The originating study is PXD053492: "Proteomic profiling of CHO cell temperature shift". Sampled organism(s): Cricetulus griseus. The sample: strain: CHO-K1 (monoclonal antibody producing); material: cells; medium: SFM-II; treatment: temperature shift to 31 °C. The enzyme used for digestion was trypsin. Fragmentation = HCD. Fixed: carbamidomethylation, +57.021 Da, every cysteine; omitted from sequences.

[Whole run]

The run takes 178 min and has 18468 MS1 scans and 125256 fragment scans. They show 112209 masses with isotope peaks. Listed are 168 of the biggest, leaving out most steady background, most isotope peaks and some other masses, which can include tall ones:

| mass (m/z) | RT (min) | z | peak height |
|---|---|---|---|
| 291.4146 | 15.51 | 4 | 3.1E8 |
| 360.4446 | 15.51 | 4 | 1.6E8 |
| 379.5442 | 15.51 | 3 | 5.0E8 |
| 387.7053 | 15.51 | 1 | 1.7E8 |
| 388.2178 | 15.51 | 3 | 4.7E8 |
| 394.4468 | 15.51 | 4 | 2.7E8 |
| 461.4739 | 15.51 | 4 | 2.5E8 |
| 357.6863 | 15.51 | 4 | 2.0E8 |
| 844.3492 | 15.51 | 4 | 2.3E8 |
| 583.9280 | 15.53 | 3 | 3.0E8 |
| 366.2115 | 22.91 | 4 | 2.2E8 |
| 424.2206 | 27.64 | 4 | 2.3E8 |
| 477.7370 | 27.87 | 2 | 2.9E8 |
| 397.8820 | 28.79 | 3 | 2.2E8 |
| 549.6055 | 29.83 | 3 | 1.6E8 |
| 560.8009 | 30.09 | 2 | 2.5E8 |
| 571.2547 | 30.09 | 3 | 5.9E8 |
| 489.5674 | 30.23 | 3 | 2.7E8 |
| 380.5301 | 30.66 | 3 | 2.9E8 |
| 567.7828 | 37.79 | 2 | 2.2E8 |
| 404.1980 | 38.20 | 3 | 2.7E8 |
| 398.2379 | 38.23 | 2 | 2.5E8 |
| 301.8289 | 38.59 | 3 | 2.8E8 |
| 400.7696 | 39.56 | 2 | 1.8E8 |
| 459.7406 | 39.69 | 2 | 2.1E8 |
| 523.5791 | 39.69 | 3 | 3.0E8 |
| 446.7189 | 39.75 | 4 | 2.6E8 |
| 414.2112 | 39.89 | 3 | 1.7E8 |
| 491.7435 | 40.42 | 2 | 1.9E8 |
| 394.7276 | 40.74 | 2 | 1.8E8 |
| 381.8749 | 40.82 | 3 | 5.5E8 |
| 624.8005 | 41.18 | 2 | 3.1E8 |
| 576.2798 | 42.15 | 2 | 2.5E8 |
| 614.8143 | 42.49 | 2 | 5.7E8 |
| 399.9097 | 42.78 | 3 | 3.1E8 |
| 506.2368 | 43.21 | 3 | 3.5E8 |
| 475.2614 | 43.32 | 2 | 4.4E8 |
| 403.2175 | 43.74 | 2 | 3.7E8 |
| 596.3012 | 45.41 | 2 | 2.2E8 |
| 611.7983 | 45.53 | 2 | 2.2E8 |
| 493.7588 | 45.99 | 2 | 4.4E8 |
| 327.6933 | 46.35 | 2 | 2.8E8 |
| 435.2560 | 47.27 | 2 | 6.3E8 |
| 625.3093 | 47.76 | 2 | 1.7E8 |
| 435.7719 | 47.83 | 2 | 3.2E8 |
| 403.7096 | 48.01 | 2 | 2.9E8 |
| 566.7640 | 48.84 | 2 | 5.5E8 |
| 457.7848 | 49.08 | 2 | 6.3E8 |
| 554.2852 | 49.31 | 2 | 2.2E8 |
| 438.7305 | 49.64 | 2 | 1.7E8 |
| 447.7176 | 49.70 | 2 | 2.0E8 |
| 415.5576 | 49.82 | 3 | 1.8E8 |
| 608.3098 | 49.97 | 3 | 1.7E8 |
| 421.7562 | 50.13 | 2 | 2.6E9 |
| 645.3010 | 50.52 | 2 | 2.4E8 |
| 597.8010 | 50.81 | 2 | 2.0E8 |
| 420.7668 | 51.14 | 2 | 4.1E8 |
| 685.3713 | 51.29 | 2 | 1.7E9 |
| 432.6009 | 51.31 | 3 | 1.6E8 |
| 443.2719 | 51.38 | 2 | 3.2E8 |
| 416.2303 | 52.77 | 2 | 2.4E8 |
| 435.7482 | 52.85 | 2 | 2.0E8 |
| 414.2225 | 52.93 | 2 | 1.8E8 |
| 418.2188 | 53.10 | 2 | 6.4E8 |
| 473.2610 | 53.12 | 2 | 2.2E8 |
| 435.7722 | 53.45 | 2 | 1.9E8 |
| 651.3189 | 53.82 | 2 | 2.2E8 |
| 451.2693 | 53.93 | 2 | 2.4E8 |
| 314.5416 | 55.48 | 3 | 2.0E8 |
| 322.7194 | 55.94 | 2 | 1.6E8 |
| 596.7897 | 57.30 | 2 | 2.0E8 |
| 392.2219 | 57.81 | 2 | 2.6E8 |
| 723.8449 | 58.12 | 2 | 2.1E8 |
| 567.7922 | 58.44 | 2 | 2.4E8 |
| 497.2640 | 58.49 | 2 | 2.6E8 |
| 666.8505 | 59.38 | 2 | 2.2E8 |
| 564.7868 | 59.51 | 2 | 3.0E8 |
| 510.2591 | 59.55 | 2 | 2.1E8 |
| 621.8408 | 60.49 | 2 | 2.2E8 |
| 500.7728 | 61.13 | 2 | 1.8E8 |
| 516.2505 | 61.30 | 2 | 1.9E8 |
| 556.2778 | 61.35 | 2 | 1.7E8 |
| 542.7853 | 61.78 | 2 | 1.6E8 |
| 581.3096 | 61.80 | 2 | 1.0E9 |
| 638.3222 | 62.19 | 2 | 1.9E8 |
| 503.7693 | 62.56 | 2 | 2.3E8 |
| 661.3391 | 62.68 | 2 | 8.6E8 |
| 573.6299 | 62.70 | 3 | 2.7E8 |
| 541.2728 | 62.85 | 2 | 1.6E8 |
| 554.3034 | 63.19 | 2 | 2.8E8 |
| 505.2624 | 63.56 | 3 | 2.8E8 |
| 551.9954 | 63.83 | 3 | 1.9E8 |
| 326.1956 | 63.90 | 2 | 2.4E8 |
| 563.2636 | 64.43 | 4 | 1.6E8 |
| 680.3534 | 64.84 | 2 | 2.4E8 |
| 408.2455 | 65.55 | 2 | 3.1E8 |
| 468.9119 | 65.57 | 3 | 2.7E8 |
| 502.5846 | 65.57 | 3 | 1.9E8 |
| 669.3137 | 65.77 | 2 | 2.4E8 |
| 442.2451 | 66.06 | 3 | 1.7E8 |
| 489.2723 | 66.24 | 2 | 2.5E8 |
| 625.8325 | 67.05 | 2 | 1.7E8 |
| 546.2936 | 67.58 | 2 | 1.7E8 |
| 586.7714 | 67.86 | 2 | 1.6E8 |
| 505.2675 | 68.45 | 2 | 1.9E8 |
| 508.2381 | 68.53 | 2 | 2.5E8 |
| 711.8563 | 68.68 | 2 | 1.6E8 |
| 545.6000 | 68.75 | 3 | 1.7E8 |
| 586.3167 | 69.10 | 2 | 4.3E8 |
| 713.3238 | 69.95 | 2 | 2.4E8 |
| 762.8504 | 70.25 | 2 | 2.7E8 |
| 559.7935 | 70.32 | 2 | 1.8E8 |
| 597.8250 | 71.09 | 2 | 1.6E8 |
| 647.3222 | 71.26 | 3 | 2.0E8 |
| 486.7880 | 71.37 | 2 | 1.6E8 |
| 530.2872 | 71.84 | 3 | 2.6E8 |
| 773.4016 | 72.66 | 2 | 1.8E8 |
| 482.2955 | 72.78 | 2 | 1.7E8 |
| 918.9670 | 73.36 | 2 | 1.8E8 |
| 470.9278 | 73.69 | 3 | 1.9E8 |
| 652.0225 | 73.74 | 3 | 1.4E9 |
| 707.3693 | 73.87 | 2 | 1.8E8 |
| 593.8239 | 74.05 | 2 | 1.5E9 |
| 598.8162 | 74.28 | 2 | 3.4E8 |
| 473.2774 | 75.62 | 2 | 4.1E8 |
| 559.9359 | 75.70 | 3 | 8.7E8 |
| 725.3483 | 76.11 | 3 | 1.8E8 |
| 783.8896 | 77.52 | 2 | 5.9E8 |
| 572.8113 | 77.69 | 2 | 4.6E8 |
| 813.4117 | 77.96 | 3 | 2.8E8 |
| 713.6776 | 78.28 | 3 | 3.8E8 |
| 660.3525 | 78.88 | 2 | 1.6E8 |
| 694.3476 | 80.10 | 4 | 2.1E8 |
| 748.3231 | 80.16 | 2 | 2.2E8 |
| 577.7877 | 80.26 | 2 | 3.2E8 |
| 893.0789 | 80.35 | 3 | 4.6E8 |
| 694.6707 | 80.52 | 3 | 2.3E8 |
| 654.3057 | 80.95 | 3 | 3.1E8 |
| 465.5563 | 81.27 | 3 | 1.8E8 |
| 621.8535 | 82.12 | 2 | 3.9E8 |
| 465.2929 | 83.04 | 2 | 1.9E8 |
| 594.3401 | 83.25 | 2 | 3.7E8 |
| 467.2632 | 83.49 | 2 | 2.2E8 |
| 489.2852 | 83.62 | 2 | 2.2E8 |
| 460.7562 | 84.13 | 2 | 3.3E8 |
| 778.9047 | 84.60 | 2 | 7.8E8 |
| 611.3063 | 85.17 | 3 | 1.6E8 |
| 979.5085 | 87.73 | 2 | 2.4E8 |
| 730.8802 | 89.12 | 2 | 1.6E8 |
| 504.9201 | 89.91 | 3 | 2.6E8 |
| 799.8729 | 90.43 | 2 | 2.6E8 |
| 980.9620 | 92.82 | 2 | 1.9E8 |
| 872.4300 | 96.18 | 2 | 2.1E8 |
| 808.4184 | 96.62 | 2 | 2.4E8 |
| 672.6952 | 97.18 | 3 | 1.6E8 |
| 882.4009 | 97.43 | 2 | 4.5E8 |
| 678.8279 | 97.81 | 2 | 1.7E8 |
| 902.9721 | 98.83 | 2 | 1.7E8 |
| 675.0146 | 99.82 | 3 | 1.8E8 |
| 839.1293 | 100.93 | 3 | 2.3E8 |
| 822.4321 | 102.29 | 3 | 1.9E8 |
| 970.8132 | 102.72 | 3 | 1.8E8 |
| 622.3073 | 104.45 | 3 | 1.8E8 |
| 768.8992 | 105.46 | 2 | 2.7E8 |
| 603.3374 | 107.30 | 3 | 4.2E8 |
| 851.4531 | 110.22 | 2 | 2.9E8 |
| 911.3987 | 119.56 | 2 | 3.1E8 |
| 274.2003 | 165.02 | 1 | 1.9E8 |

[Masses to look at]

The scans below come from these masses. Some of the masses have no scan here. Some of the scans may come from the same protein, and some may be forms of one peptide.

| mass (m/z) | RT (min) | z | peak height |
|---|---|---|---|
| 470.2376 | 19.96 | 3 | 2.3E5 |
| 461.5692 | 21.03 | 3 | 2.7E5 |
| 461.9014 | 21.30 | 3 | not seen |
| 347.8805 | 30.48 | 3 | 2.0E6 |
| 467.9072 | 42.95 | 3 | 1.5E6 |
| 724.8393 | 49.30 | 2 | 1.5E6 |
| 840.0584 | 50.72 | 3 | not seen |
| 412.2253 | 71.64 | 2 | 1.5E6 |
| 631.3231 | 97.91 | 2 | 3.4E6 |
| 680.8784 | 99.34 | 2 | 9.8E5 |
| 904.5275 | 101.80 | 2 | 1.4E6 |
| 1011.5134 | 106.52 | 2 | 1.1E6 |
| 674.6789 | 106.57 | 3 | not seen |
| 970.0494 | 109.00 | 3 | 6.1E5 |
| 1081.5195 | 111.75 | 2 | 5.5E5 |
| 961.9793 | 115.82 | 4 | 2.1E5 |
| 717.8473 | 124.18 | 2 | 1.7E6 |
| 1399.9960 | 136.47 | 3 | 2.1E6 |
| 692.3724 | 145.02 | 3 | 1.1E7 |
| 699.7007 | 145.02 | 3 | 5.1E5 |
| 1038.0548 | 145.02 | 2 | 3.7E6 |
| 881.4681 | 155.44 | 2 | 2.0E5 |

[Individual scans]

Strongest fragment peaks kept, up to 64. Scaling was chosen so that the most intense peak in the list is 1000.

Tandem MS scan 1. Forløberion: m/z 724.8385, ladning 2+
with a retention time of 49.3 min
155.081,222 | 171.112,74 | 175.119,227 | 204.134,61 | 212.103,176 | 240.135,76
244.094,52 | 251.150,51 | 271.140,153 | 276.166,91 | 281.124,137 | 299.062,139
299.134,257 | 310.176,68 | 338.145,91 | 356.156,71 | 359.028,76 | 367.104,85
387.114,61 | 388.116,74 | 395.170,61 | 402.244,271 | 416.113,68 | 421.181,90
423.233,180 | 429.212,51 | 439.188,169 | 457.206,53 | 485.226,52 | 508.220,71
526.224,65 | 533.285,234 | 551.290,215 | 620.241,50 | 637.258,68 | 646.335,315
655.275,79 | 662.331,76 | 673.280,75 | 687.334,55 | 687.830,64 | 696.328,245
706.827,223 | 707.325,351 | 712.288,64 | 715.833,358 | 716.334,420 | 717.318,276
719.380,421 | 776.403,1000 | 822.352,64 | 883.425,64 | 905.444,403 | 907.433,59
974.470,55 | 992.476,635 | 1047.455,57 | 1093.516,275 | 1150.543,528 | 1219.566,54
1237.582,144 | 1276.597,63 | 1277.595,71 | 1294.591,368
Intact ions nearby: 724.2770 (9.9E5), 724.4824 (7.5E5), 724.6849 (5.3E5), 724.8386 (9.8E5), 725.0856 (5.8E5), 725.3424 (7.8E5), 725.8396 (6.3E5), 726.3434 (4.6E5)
Putative peptide: GPGSGTSEGPAGAFTR [99%]
From: Putative WAS protein family-like protein (H671_2g6907, A0A061IDF0)
Fragment assignments: 155.08 b2, 175.12 y1, 212.10 b3, 271.14 a4, 276.17 y2, 281.12 b4-H2O, 299.13 b4, 338.15 b5-H2O, 356.16 b5, 423.23 y3, 439.19 b6-H2O, 457.21 b6, 526.22 b7-H2O, 533.29 y5-H2O, 551.29 y5, 673.28 b8, 696.33 y15++, 712.29 b9-H2O, 715.83 parent-H2O++, 716.33 parent-NH3++, 719.38 y7, 776.40 y8, 905.44 y9, 974.47 y10-H2O, 992.48 y10, 1093.52 y11, 1150.54 y12, 1219.57 y13-H2O, 1237.58 y13, 1276.60 y14-H2O, 1277.60 y14-H2O 13C, 1294.59 y14

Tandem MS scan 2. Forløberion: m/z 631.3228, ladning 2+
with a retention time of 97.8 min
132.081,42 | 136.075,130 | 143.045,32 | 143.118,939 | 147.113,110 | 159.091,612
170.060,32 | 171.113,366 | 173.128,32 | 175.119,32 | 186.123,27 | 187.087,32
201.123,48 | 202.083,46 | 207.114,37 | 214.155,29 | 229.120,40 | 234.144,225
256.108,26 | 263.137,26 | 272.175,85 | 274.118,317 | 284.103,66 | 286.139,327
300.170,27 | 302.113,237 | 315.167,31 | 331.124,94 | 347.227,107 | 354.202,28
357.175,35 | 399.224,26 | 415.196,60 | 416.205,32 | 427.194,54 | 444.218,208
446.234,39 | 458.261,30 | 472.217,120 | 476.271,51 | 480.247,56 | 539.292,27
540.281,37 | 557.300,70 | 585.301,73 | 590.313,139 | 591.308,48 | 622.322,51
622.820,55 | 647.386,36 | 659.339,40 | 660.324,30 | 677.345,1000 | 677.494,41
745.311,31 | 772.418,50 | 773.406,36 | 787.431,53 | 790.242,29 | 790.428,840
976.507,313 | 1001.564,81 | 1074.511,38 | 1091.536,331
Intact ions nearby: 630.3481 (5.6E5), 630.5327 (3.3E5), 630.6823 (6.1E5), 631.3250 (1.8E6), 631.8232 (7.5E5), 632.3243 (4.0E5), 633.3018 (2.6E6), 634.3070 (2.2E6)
Putative peptide: GLDWLSNELSK [99%]
From: ADP-ribosylation factor (Arf4, G3GUS2)
Fragment assignments: 143.12 a2, 147.11 y1, 159.09 W immonium, 171.11 b2, 173.13 internal LS-CO, 201.12 internal LS, 202.08 internal SN, 229.12 internal LD, 234.14 y2, 272.18 internal WL-CO, 274.12 internal DW-CO, 286.14 b3, 300.17 internal WL, 302.11 internal DW, 315.17 internal LSN, 331.12 internal SNE, 347.23 y3, 357.18 internal NEL, 415.20 internal LDW, 458.26 y4-H2O, 472.22 b4, 476.27 y4, 480.25 y8-NH3++, 585.30 b5, 590.31 y5, 622.32 parent-H2O++, 622.82 parent-H2O++ 13C, 659.34 y6-H2O, 660.32 y6-NH3, 677.35 y6, 772.42 y7-H2O, 773.41 y7-NH3, 790.43 y7, 976.51 y8, 1074.51 y9-NH3, 1091.54 y9

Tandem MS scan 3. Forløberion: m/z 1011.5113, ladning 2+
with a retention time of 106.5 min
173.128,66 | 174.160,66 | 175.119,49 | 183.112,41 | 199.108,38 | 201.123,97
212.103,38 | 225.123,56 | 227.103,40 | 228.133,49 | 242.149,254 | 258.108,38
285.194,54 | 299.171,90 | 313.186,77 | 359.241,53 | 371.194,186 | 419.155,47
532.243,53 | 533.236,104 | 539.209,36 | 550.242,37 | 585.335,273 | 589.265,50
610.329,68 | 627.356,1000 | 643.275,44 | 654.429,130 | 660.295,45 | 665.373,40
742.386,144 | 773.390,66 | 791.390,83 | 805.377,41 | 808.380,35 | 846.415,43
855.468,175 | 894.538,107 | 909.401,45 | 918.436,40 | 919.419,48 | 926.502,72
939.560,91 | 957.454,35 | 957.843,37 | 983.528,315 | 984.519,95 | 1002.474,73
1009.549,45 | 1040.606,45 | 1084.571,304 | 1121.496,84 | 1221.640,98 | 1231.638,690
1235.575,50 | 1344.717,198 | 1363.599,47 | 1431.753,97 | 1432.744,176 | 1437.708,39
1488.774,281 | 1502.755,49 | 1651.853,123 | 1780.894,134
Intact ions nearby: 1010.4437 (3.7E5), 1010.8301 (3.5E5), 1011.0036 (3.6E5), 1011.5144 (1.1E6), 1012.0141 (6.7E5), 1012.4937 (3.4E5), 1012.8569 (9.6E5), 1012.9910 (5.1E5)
Putative peptide: LQEYGSIFTGALDPNLQR [99%]
From: Putative WAS protein family-like protein (H671_2g6907, A0A061IDF0)
Fragment assignments: 173.13 internal SI-CO, 175.12 y1, 183.11 internal SI-H2O, 201.12 internal SI, 212.10 internal PN, 225.12 b2-NH3, 228.13 internal NL, 242.15 b2, 258.11 internal QE, 371.19 b3, 610.33 y5-NH3, 627.36 y5, 660.30 b6-H2O, 742.39 y6, 773.39 b7-H2O, 791.39 b7, 855.47 y7, 926.50 y8, 983.53 y9, 1084.57 y10, 1231.64 y11, 1344.72 y12, 1431.75 y13, 1488.77 y14, 1651.85 y15, 1780.89 y16

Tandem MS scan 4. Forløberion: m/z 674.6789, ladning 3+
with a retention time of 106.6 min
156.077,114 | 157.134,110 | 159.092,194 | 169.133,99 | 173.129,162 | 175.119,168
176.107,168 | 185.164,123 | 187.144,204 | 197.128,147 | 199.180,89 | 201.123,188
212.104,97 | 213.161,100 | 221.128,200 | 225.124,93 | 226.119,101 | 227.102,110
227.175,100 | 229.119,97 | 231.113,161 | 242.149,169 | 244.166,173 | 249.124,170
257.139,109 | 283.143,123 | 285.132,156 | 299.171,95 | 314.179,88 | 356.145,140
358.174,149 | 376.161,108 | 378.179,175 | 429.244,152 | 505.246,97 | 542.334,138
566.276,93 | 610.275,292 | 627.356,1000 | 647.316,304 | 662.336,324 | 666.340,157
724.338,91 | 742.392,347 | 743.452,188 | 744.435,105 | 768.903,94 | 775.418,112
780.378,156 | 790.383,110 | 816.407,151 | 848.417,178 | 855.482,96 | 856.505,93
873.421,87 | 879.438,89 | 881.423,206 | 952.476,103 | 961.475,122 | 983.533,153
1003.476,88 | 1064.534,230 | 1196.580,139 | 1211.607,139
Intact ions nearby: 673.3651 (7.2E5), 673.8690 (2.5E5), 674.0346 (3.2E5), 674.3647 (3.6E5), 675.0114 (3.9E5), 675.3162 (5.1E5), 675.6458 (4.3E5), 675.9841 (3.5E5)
The same neutral mass as scan 3, at another charge and at about the same time. Recurring here: that scan's b2, y1, y5, y6, y7 and y9.
Putative peptide: LQEYGSIFTGALDPNLQR [90%]
From: Putative WAS protein family-like protein (H671_2g6907, A0A061IDF0)
Fragment assignments: 175.12 y1, 225.12 b2-NH3, 242.15 b2, 257.14 y4-NH3++, 314.18 y5++, 627.36 y5, 742.39 y6, 855.48 y7, 983.53 y9

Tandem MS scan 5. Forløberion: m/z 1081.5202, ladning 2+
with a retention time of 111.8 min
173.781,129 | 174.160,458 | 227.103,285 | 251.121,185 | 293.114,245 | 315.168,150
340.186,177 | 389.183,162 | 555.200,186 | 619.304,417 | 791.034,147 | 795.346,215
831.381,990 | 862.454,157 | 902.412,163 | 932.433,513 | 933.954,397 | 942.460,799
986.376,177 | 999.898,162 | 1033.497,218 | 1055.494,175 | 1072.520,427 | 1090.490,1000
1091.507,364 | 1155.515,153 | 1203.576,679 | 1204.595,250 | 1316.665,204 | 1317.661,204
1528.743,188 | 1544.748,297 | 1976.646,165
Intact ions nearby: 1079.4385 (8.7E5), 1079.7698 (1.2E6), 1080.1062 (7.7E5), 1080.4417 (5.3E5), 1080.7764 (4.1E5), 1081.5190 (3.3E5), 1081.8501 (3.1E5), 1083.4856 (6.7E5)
Putative peptide: MFPELNNLLGTTPDGTEQGK [90%]
From: Elongator complex protein 6 (I79_011290, G3HKR1)
Fragment assignments: 227.10 internal PE, 251.12 a2, 315.17 y3-NH3, 340.19 internal PEL, 619.30 y6, 831.38 y8, 932.43 y9, 933.95 y18-NH3++, 942.46 y18++, 1033.50 y10, 1072.52 parent-H2O++, 1090.49 y11, 1203.58 y12, 1316.67 y13, 1317.66 y13 13C, 1544.75 y15

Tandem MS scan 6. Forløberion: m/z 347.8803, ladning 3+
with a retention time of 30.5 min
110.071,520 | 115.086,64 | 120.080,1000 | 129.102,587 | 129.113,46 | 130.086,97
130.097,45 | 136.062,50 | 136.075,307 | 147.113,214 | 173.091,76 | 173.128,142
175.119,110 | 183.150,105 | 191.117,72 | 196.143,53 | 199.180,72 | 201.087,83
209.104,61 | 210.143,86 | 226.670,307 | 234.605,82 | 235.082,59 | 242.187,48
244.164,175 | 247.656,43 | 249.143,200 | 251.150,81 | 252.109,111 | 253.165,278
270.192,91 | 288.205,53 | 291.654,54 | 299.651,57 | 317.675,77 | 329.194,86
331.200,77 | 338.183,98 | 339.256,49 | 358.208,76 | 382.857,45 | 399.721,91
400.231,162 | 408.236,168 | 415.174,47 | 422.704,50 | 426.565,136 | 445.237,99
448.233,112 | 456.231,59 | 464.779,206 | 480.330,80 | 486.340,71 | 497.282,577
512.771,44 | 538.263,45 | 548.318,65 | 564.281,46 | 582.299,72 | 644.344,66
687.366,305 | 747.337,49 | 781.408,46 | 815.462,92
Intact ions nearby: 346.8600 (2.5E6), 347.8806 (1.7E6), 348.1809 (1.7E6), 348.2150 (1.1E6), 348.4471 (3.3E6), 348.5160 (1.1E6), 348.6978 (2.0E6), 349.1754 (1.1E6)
Putative peptide: IIKENLSPK [99%]
From: Extended synaptotagmin-2 (Esyt2, A0A9J7G002)
Fragment assignments: 129.10 y1-H2O, 130.09 y1-NH3, 147.11 y1, 199.18 a2, 244.16 y2, 331.20 y3, 399.72 y7-NH3++, 408.24 y7++, 464.78 y8++, 687.37 y6, 815.46 y7

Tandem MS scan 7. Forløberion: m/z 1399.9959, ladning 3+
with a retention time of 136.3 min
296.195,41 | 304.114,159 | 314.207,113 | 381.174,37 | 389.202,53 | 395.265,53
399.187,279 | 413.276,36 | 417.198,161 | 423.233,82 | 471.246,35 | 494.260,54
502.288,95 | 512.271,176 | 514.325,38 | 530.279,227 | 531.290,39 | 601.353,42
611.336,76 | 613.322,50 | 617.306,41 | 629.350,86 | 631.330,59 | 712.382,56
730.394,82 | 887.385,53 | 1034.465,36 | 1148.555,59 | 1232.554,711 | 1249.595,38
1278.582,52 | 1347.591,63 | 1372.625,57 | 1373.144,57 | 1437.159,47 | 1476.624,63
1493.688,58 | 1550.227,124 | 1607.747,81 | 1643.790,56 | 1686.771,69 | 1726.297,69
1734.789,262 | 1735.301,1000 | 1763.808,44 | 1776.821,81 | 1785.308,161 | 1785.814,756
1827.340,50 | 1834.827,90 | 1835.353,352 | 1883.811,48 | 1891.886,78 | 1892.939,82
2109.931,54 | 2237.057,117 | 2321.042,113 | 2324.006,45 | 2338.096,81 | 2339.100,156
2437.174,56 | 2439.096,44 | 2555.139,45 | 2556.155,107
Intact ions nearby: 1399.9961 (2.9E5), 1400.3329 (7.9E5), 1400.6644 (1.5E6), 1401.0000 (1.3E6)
Putative peptide: SESLLVTPSADILETSPHPDILCFVEDPTFGYEDFTR [90%]
From: Sestrin-2 isoform X1 (Sesn2, A0A9J7FAJ4)
Fragment assignments: 296.20 internal SLL-H2O, 304.11 b3, 314.21 internal SLL, 389.20 a4, 399.19 b4-H2O, 413.28 internal SLLV, 417.20 b4, 423.23 y3, 471.25 internal DILE, 502.29 a5, 512.27 b5-H2O, 530.28 b5, 601.35 a6, 611.34 b6-H2O, 629.35 b6, 712.38 b7-H2O, 730.39 b7, 887.39 y7, 1034.47 y8, 1232.55 y10, 1347.59 y11, 1476.62 y12, 1726.30 y30-NH3++, 1734.79 y30++, 1735.30 y30++ 13C, 1776.82 y31-NH3++, 1785.31 y31++, 1834.83 y32++, 2321.04 y19, 2555.14 y21, 2556.16 y21 13C

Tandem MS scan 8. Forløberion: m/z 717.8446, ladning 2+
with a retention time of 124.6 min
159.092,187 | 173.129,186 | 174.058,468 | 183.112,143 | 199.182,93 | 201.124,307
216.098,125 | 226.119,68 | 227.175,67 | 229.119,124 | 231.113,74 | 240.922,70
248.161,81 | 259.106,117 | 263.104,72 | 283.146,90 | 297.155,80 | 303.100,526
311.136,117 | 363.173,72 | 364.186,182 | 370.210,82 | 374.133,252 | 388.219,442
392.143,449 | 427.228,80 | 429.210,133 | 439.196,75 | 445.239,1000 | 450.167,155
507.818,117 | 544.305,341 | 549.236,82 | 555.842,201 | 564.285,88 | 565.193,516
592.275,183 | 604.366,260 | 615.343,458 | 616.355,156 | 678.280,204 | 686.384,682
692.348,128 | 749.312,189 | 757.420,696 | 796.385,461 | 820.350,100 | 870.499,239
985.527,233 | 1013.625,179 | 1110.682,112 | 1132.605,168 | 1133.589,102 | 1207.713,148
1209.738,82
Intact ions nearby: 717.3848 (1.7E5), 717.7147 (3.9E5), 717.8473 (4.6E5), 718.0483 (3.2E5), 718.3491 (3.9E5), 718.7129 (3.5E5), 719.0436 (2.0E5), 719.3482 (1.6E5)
Putative peptide: [Acetyl]-MEFDLAAAVGPGSK [99%]
From: Immortalization up-regulated protein-like (LOC113837215, A0A8C2QHI2)
Fragment assignments: 174.06 b1, 201.12 internal DL-CO, 229.12 internal DL, 263.10 internal FD, 303.10 b2, 370.21 y4-H2O, 374.13 internal EFD-H2O, 388.22 y4, 392.14 internal EFD, 427.23 y5-H2O, 445.24 y5, 450.17 b3, 544.31 y6, 565.19 b4, 615.34 y7, 678.28 b5, 686.38 y8, 749.31 b6, 757.42 y9, 820.35 b7, 870.50 y10, 985.53 y11, 1132.61 y12

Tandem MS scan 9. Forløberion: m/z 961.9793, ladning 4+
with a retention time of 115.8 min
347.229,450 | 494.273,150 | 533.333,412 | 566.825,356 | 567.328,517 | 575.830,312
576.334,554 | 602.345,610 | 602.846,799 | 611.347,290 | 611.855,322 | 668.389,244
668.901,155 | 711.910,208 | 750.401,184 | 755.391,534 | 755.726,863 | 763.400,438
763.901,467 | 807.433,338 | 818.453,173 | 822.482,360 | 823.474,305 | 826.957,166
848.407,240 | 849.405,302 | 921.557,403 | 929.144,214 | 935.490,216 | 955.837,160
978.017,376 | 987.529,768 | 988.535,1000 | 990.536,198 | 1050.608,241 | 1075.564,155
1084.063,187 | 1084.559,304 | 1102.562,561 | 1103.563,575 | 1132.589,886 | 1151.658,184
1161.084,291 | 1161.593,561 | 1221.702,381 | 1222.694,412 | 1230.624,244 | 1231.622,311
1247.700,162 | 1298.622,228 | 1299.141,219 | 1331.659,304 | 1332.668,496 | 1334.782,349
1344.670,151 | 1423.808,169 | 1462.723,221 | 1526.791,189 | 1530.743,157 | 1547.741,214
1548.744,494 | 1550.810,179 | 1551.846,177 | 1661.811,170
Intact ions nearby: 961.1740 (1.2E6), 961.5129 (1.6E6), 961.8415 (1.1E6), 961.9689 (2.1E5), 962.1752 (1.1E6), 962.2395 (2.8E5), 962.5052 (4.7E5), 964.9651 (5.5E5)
Putative peptide: LGLPPGEASSVSGTAEAGPPDPDEPAVLLEAIGPVHQNR [60%]
From: Phostensin (Ppp1r18, G3HQQ2), if the peptide is right
Fragment assignments: 750.40 y6, 755.39 y21+++, 755.73 y21+++ 13C, 807.43 y7, 978.02 y18++, 990.54 b11-H2O, 1075.56 y20-NH3++, 1084.06 y20++, 1084.56 y20++ 13C, 1102.56 y10-H2O, 1103.56 y10-NH3, 1132.59 y21++, 1161.08 y22++, 1161.59 y22++ 13C
Looks chimeric with: RPLIDQVVQTALSETQDPEEVSVTVK [z=3] - 347.23 y3, 533.33 y5, 822.48 b7, 921.56 b8, 1221.70 b11, 1230.62 y11, 1334.78 b12, 1547.74 y14

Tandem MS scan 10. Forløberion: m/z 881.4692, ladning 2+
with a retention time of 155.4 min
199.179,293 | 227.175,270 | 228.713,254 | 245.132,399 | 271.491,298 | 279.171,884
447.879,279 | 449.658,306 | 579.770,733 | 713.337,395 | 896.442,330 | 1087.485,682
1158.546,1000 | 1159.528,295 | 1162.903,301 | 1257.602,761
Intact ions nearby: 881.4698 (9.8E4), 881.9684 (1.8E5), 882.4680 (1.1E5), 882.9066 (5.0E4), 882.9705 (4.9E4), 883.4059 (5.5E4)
Putative peptide: MLLEDELQDAVLLLF [90%]
From: ADP-ribosylation factor (Arf4, G3GUS2)
Fragment assignments: 199.18 internal LL-CO, 227.18 internal LL, 245.13 b2, 279.17 y2, 1087.49 b9, 1158.55 b10, 1257.60 b11

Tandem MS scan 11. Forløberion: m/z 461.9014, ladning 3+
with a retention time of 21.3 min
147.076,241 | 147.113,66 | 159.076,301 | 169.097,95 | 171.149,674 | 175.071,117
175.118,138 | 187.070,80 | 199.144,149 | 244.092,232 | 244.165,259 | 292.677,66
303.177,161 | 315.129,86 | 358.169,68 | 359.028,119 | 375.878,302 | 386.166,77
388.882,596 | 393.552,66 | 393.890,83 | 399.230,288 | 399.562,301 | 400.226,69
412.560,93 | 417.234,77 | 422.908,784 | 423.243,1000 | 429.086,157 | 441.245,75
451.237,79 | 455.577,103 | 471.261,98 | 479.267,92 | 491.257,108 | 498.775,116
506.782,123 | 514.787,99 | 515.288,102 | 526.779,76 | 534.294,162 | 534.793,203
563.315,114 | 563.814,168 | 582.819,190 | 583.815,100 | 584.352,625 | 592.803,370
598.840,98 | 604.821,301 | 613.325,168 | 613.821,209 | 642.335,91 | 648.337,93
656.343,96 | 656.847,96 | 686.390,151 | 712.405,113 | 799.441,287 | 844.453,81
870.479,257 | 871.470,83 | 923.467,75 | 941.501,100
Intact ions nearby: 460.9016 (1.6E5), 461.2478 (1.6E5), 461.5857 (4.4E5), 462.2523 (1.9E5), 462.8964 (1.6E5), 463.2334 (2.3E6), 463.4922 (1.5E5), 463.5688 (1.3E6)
Putative peptide: SSGVAHSASVQGAPK at M+1 [80%]
From: Putative WAS protein family-like protein (H671_2g6907, A0A061IDF0), if the peptide is right
Fragment assignments: 147.08 a2, 147.11 y1, 175.07 b2, 244.17 y2, 491.26 y10++, 526.78 y11++, 604.82 y13++, 648.34 y14++, 844.45 y9

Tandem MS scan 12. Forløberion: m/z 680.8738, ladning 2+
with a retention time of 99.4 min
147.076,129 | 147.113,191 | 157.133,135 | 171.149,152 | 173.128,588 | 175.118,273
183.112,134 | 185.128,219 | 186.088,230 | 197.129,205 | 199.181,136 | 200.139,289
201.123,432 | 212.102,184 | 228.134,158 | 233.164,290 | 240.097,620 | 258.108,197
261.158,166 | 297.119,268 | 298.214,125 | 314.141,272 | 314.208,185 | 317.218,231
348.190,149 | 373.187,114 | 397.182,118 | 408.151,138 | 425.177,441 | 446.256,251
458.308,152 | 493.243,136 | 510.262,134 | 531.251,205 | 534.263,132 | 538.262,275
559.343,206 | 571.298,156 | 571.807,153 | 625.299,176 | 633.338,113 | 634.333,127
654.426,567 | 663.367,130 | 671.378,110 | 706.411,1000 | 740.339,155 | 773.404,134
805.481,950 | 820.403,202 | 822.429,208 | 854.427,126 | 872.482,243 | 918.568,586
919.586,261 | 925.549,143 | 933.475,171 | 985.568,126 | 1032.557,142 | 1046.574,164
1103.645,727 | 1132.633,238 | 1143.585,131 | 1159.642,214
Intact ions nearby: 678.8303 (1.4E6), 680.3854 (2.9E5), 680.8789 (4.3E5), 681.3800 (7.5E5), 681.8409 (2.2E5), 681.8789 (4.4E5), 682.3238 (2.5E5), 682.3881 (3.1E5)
Putative peptide: EQGQLVFLEGLK [99%]
From: Elongator complex protein 6 (I79_011290, G3HKR1)
Fragment assignments: 147.11 y1, 240.10 b2-H2O, 258.11 b2, 297.12 b3-H2O, 317.22 y3, 425.18 b4-H2O, 446.26 y4, 538.26 b5-H2O, 559.34 y5, 706.41 y6, 805.48 y7, 918.57 y8, 1103.65 y10

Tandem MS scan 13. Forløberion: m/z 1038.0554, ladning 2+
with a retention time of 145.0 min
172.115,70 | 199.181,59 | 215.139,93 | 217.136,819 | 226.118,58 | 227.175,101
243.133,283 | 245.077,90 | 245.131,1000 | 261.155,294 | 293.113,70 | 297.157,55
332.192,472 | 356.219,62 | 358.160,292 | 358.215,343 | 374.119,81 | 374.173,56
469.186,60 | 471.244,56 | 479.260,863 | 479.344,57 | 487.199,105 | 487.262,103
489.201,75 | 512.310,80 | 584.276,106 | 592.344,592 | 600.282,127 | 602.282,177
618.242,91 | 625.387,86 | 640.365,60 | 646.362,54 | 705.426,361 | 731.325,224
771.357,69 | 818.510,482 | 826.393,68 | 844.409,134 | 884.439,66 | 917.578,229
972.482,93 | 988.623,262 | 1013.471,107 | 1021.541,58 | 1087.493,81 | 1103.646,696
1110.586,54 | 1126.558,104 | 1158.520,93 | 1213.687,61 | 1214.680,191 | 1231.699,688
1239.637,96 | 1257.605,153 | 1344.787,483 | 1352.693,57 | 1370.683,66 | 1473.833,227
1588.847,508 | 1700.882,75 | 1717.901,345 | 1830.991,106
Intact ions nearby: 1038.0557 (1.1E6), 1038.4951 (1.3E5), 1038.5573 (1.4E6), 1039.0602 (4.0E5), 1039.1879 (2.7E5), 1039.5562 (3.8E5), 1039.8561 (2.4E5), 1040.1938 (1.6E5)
Compared with scan 10, the neutral mass is about 313.17 Da heavier. Shared peaks include scan 10's b2, b9 and b11. Moved by the same mass: that scan's y2 to 592.34 (y5 here).
Putative peptide: MLLEDELQDAVLLLFANK [99%]
From: ADP-ribosylation factor (Arf4, G3GUS2)
Fragment assignments: 199.18 internal LL-CO, 215.14 internal LE-CO, 217.14 a2, 227.18 internal LL, 243.13 internal LE, 245.08 internal ED, 245.13 b2, 261.16 y2, 332.19 y3, 356.22 internal LLE, 358.16 internal LED, 358.22 b3, 374.12 internal EDE, 471.24 internal LLED, 479.26 y4, 487.20 internal LEDE, 487.26 b4, 584.28 b5-H2O, 592.34 y5, 602.28 b5, 705.43 y6, 731.33 b6, 818.51 y7, 826.39 b7-H2O, 844.41 b7, 917.58 y8, 972.48 b8, 988.62 y9, 1087.49 b9, 1103.65 y10, 1158.52 b10, 1213.69 y11-H2O, 1214.68 y11-NH3, 1231.70 y11, 1257.61 b11, 1344.79 y12, 1370.68 b12, 1473.83 y13, 1588.85 y14, 1700.88 y15-NH3, 1717.90 y15, 1830.99 y16

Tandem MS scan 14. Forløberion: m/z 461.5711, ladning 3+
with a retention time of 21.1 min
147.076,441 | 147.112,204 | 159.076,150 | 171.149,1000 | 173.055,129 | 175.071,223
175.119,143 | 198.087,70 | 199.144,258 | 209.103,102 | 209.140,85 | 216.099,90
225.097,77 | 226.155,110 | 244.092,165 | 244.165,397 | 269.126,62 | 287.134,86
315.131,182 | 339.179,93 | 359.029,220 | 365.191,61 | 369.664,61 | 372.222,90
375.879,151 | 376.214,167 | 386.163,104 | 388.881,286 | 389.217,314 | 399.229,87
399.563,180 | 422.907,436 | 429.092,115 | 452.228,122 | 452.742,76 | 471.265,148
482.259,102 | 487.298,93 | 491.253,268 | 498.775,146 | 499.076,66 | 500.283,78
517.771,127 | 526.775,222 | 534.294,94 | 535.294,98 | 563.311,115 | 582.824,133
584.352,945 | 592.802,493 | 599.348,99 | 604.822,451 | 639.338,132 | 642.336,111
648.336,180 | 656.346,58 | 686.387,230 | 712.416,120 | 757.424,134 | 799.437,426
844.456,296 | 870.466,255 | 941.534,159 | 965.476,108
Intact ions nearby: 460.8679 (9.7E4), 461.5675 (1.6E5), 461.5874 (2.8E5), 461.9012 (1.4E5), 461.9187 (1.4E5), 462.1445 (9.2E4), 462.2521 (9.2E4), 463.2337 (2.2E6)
Putative peptide: SSGVAHSASVQGAPK [99%]
From: Putative WAS protein family-like protein (H671_2g6907, A0A061IDF0)
Fragment assignments: 147.08 a2, 147.11 y1, 175.07 b2, 226.16 y2-H2O, 244.17 y2, 365.19 internal GVAH, 372.22 y4, 482.26 y10-H2O++, 491.25 y10++, 500.28 y5, 517.77 y11-H2O++, 526.78 y11++, 599.35 y6, 604.82 y13++, 639.34 y14-H2O++, 648.34 y14++, 686.39 y7, 757.42 y8, 844.46 y9

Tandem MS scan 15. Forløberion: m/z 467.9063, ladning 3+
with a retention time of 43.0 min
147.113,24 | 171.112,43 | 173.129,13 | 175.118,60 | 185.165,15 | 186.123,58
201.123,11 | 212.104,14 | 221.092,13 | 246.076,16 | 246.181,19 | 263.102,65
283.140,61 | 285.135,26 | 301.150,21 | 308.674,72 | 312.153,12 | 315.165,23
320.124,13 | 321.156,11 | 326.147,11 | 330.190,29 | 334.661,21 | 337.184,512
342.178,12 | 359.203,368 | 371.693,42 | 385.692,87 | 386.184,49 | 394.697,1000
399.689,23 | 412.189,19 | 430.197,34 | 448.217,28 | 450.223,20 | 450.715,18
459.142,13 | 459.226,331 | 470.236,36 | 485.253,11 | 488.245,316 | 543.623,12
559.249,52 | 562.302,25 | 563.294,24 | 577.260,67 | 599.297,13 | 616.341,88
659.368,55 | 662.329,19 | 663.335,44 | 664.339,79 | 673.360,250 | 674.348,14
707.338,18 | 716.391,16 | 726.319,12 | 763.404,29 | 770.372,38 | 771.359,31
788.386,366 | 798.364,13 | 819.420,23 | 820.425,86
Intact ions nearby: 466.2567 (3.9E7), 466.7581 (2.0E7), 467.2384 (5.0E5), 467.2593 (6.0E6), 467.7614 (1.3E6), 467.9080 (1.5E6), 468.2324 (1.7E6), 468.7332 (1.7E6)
Putative peptide: FHLSNSGPNSTLK [90%]
From: Extended synaptotagmin-2 (Esyt2, A0A9J7G002)
Fragment assignments: 147.11 y1, 285.14 b2, 330.19 y6++, 334.66 b6-H2O++, 412.19 b8-NH3++, 485.25 b4, 599.30 b5, 659.37 y6, 716.39 y7, 726.32 b7-NH3

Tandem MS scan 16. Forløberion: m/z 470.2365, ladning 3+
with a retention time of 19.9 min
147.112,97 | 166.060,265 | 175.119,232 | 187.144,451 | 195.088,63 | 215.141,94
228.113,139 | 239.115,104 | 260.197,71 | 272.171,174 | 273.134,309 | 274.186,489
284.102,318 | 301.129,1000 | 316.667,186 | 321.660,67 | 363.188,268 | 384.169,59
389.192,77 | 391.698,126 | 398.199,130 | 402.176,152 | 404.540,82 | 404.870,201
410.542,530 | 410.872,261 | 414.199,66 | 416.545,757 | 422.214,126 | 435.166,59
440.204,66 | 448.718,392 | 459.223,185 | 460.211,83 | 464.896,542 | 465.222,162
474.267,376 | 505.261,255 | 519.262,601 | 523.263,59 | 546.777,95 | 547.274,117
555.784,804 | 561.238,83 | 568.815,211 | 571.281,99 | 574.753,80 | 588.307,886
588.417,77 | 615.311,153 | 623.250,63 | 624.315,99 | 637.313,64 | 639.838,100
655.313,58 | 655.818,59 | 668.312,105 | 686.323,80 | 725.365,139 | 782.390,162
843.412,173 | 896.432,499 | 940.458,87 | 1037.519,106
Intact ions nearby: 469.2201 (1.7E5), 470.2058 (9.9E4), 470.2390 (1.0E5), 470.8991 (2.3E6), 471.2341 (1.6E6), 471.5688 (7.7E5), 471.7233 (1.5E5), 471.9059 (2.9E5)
Putative peptide: VGSQPPPGKPECR [90%]
From: Nucleoside-triphosphatase C1orf57 (Ntpcr, G3GWZ6)
Fragment assignments: 175.12 y1, 422.21 y7++, 519.26 y9++, 561.24 y4, 655.31 y12++, 655.82 y12++ 13C, 843.41 y7, 940.46 y8, 1037.52 y9
Looks chimeric with: YHTINGHNAEVR [z=3] - 274.19 y2, 301.13 b2, 402.18 b3, 474.27 y4, 588.31 y5, 686.32 b6, 725.37 y6, 782.39 y7, 896.43 y8

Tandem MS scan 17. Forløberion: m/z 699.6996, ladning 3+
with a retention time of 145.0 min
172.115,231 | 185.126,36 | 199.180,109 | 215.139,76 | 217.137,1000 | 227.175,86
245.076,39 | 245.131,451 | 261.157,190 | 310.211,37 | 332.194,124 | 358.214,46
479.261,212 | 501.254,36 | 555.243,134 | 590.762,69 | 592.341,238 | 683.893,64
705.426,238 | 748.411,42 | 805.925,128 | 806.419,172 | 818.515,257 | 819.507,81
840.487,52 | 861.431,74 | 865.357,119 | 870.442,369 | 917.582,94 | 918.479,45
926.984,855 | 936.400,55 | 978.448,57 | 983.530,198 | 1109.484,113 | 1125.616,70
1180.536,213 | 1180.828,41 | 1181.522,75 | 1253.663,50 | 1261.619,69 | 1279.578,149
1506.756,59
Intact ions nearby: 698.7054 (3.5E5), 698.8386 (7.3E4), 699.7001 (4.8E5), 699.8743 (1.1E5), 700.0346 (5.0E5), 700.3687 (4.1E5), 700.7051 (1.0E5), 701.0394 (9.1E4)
Relative to scan 13, the neutral mass is about 21.98 Da heavier. Shared peaks include that scan's b3, y2, y3, y4, y5, y6, y7 and y8. Moved by the same mass: scan 13's b9 to 1109.48, b11 to 1279.58, y10 to 1125.62, y11 to 1253.66.
Putative peptide: MLLEDELQDAVLLLFANK plus a sodium ion in place of a proton (+21.982 Da), site not determined [90%]
From: ADP-ribosylation factor (Arf4, G3GUS2)
Fragment assignments: 199.18 internal LL-CO, 217.14 a2, 227.18 internal LL, 245.08 internal ED, 245.13 b2, 261.16 y2, 332.19 y3, 358.21 b3, 479.26 y4, 592.34 y5, 683.89 y12++, 705.43 y6, 748.41 y13++, 805.93 y14++, 818.52 y7, 861.43 y15-H2O++, 870.44 y15++, 917.58 y8, 918.48 y16-NH3++, 926.98 y16++, 983.53 y17++, 1109.48 b9, 1125.62 y10, 1180.54 b10, 1253.66 y11, 1279.58 b11

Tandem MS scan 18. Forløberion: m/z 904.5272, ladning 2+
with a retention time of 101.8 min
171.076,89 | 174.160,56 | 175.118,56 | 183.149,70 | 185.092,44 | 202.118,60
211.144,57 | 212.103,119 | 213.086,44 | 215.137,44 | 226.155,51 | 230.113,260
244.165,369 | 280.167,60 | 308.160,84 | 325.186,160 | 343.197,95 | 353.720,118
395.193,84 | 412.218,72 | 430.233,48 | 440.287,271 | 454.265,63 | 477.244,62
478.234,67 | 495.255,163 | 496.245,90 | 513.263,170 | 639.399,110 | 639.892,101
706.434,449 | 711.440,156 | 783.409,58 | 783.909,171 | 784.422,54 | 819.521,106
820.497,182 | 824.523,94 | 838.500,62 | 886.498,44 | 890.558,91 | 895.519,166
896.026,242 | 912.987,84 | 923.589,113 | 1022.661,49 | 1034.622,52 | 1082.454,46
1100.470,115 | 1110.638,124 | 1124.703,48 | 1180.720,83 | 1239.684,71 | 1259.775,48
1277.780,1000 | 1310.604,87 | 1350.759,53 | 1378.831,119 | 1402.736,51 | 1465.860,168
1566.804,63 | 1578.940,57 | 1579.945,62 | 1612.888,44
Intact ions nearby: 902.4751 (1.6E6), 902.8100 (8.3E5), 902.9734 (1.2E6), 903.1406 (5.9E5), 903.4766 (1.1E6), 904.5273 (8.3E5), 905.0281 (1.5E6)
Putative peptide: QTLSTPGTVVLGTIPVPK [99%]
From: Nucleoside-triphosphatase C1orf57 (Ntpcr, G3GWZ6)
Fragment assignments: 183.15 internal IP-CO, 202.12 a2, 211.14 internal IP, 212.10 b2-H2O, 213.09 b2-NH3, 215.14 internal TL, 226.16 y2-H2O, 230.11 b2, 244.17 y2, 325.19 b3-H2O, 343.20 b3, 412.22 b4-H2O, 430.23 b4, 440.29 y4, 454.27 internal PGTVV, 513.26 b5-H2O, 639.40 y13++, 711.44 y7, 824.52 y8, 895.52 parent-H2O++, 896.03 parent-NH3++, 923.59 y9, 1022.66 y10, 1180.72 y12, 1259.78 y13-H2O, 1277.78 y13, 1350.76 b14-H2O, 1378.83 y14, 1465.86 y15, 1578.94 y16, 1579.95 y16 13C

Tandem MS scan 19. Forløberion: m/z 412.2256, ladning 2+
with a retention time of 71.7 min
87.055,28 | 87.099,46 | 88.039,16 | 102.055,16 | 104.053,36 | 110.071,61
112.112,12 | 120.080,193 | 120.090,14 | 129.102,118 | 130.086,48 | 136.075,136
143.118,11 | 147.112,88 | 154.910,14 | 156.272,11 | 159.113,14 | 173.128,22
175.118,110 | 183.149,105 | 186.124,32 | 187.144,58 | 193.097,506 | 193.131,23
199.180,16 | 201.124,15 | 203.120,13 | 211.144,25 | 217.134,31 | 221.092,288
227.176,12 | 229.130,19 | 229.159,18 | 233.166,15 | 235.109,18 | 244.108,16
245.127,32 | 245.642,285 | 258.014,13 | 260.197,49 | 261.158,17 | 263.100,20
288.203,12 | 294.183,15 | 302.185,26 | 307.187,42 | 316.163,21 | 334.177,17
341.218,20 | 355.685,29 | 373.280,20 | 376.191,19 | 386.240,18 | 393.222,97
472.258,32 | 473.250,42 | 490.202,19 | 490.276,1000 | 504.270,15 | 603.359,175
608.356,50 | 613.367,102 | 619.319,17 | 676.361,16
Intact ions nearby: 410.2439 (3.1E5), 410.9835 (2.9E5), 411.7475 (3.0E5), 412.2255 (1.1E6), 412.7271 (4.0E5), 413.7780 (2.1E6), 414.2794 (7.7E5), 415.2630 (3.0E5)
Putative peptide: GYLPFAR [85%]
From: Sestrin-2 isoform X1 (Sesn2, A0A9J7FAJ4)
Fragment assignments: 120.08 F immonium, 136.08 Y immonium, 175.12 y1, 183.15 internal LP-CO, 193.10 a2, 211.14 internal LP, 217.13 internal PF-CO, 221.09 b2, 229.13 y2-NH3, 245.13 internal PF, 245.64 y4++, 302.19 y5++, 316.16 b3-H2O, 334.18 b3, 393.22 y3, 473.25 y4-NH3, 490.28 y4, 603.36 y5

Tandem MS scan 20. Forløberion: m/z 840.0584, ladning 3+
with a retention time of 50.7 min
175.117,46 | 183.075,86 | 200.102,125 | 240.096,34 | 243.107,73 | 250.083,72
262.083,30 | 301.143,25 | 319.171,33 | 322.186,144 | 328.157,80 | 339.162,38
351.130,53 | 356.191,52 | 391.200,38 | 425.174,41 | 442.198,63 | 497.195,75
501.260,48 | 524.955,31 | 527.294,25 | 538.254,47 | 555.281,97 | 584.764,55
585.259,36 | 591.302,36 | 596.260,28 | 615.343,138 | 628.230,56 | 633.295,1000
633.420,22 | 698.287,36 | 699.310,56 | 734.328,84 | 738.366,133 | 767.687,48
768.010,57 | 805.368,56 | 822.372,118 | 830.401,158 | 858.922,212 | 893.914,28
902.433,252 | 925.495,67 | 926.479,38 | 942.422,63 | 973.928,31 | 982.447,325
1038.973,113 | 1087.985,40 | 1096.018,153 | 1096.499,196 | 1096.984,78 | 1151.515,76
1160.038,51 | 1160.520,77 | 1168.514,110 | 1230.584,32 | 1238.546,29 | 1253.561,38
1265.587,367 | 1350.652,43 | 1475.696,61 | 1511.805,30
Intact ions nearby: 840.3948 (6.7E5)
Putative peptide: AQQNLCSGPSPLPPEHAGAGTEGSR [99%]
From: Phostensin (Ppp1r18, G3HQQ2)
Fragment assignments: 175.12 y1, 183.08 b2-NH3, 200.10 b2, 243.11 internal QN, 319.17 y3, 328.16 b3, 339.16 y7++, 356.19 internal QNL, 425.17 b4-NH3, 442.20 b4, 527.29 a5, 538.25 b5-NH3, 555.28 b5, 584.76 y12++, 633.30 y13++, 698.29 b6-NH3, 734.33 y8, 738.37 y15++, 805.37 y9, 830.40 y17++, 858.92 y18++, 893.91 y19-NH3++, 902.43 y19++, 942.42 y10, 973.93 y20-NH3++, 982.45 y20++, 1038.97 y21++, 1096.02 y22++, 1151.52 y12-NH3, 1160.04 y23++, 1168.51 y12, 1265.59 y13, 1350.65 b13, 1475.70 y15

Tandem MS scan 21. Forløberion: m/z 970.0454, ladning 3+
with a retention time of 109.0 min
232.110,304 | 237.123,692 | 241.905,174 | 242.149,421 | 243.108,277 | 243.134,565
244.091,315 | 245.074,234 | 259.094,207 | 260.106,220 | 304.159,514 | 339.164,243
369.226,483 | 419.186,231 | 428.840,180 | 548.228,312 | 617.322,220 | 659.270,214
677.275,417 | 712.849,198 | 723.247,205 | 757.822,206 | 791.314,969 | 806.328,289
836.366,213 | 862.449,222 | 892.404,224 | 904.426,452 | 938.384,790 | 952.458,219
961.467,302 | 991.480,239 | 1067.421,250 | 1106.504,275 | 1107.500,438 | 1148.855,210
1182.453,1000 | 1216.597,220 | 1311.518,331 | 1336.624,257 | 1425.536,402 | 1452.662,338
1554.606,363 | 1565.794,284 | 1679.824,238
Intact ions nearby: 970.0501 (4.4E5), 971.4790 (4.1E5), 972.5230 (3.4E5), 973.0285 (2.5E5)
Putative peptide: TYEDMTLEELEENEDEFNEEDER [99%]
From: Phosducin-like protein 3 (Pdcl3, G3HHK4)
Fragment assignments: 237.12 a2, 243.13 internal LE, 244.09 internal EN, 245.07 internal ED, 259.09 internal EE, 304.16 y2, 419.19 y3, 548.23 y4, 659.27 y5-H2O, 677.28 y5, 791.31 y6, 938.38 y7, 1067.42 y8, 1182.45 y9, 1425.54 y11

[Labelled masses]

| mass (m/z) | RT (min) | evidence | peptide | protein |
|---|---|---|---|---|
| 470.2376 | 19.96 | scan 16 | VGSQPPPGKPECR | Ntpcr |
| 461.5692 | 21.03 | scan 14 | SSGVAHSASVQGAPK | Putative WAS protein family-like protein (A0A061IDF0) |
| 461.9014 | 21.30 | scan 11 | SSGVAHSASVQGAPK at M+1 (uncertain) | Putative WAS protein family-like protein (A0A061IDF0), if the peptide is right |
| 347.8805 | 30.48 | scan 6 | IIKENLSPK | Esyt2 |
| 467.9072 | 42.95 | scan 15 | FHLSNSGPNSTLK | Esyt2 |
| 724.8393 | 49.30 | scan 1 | GPGSGTSEGPAGAFTR | Putative WAS protein family-like protein (A0A061IDF0) |
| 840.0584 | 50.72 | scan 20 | AQQNLCSGPSPLPPEHAGAGTEGSR | Ppp1r18 |
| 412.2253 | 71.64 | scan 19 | GYLPFAR | Sesn2 |
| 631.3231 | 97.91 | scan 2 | GLDWLSNELSK | Arf4 |
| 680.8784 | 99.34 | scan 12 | EQGQLVFLEGLK | Elongator complex protein 6 (G3HKR1) |
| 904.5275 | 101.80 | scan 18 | QTLSTPGTVVLGTIPVPK | Ntpcr |
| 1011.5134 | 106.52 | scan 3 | LQEYGSIFTGALDPNLQR | Putative WAS protein family-like protein (A0A061IDF0) |
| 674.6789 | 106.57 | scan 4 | LQEYGSIFTGALDPNLQR | Putative WAS protein family-like protein (A0A061IDF0) |
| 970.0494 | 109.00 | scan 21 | TYEDMTLEELEENEDEFNEEDER | Pdcl3 |
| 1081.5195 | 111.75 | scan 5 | MFPELNNLLGTTPDGTEQGK | Elongator complex protein 6 (G3HKR1) |
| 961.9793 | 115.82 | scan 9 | LGLPPGEASSVSGTAEAGPPDPDEPAVLLEAIGPVHQNR (uncertain) | Ppp1r18, if the peptide is right |
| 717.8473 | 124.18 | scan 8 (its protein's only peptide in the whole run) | [Acetyl]-MEFDLAAAVGPGSK | Immortalization up-regulated protein-like (A0A8C2QHI2) (rests on one peptide) |
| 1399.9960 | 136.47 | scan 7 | SESLLVTPSADILETSPHPDILCFVEDPTFGYEDFTR | Sesn2 |
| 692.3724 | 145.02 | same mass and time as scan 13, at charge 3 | MLLEDELQDAVLLLFANK | Arf4 |
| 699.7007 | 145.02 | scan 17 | MLLEDELQDAVLLLFANK with a sodium ion in place of a proton (+21.982 Da); the site is not settled | Arf4 |
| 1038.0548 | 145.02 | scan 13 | MLLEDELQDAVLLLFANK | Arf4 |
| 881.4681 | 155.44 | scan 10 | MLLEDELQDAVLLLF | Arf4 |

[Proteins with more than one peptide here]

- Scans 1, 3, 4 and 14: 3 peptides of Putative WAS protein family-like protein (H671_2g6907, A0A061IDF0). These scans cover residues 213-230, 460-474 and 548-563 of its 588 residues. Scan 11 may belong here too.
- Scans 2, 10, 13 and 17: 3 peptides of ADP-ribosylation factor (Arf4, G3GUS2). These scans cover residues 110-127 and 169-179 of its 180 residues.
- Scans 5 and 12: 2 peptides of Elongator complex protein 6 (I79_011290, G3HKR1). These scans cover residues 1-20 and 77-88 of its 300 residues.
- Scans 6 and 15: 2 peptides of Extended synaptotagmin-2 (Esyt2, A0A9J7G002). These scans cover residues 355-363 and 580-592 of its 865 residues.
- Scans 7 and 19: 2 peptides of Sestrin-2 isoform X1 (Sesn2, A0A9J7FAJ4). These scans cover residues 14-20 and 293-329 of its 481 residues.
- Scans 16 and 18: 2 peptides of Nucleoside-triphosphatase C1orf57 (Ntpcr, G3GWZ6). These scans cover residues 65-77 and 131-148 of its 190 residues.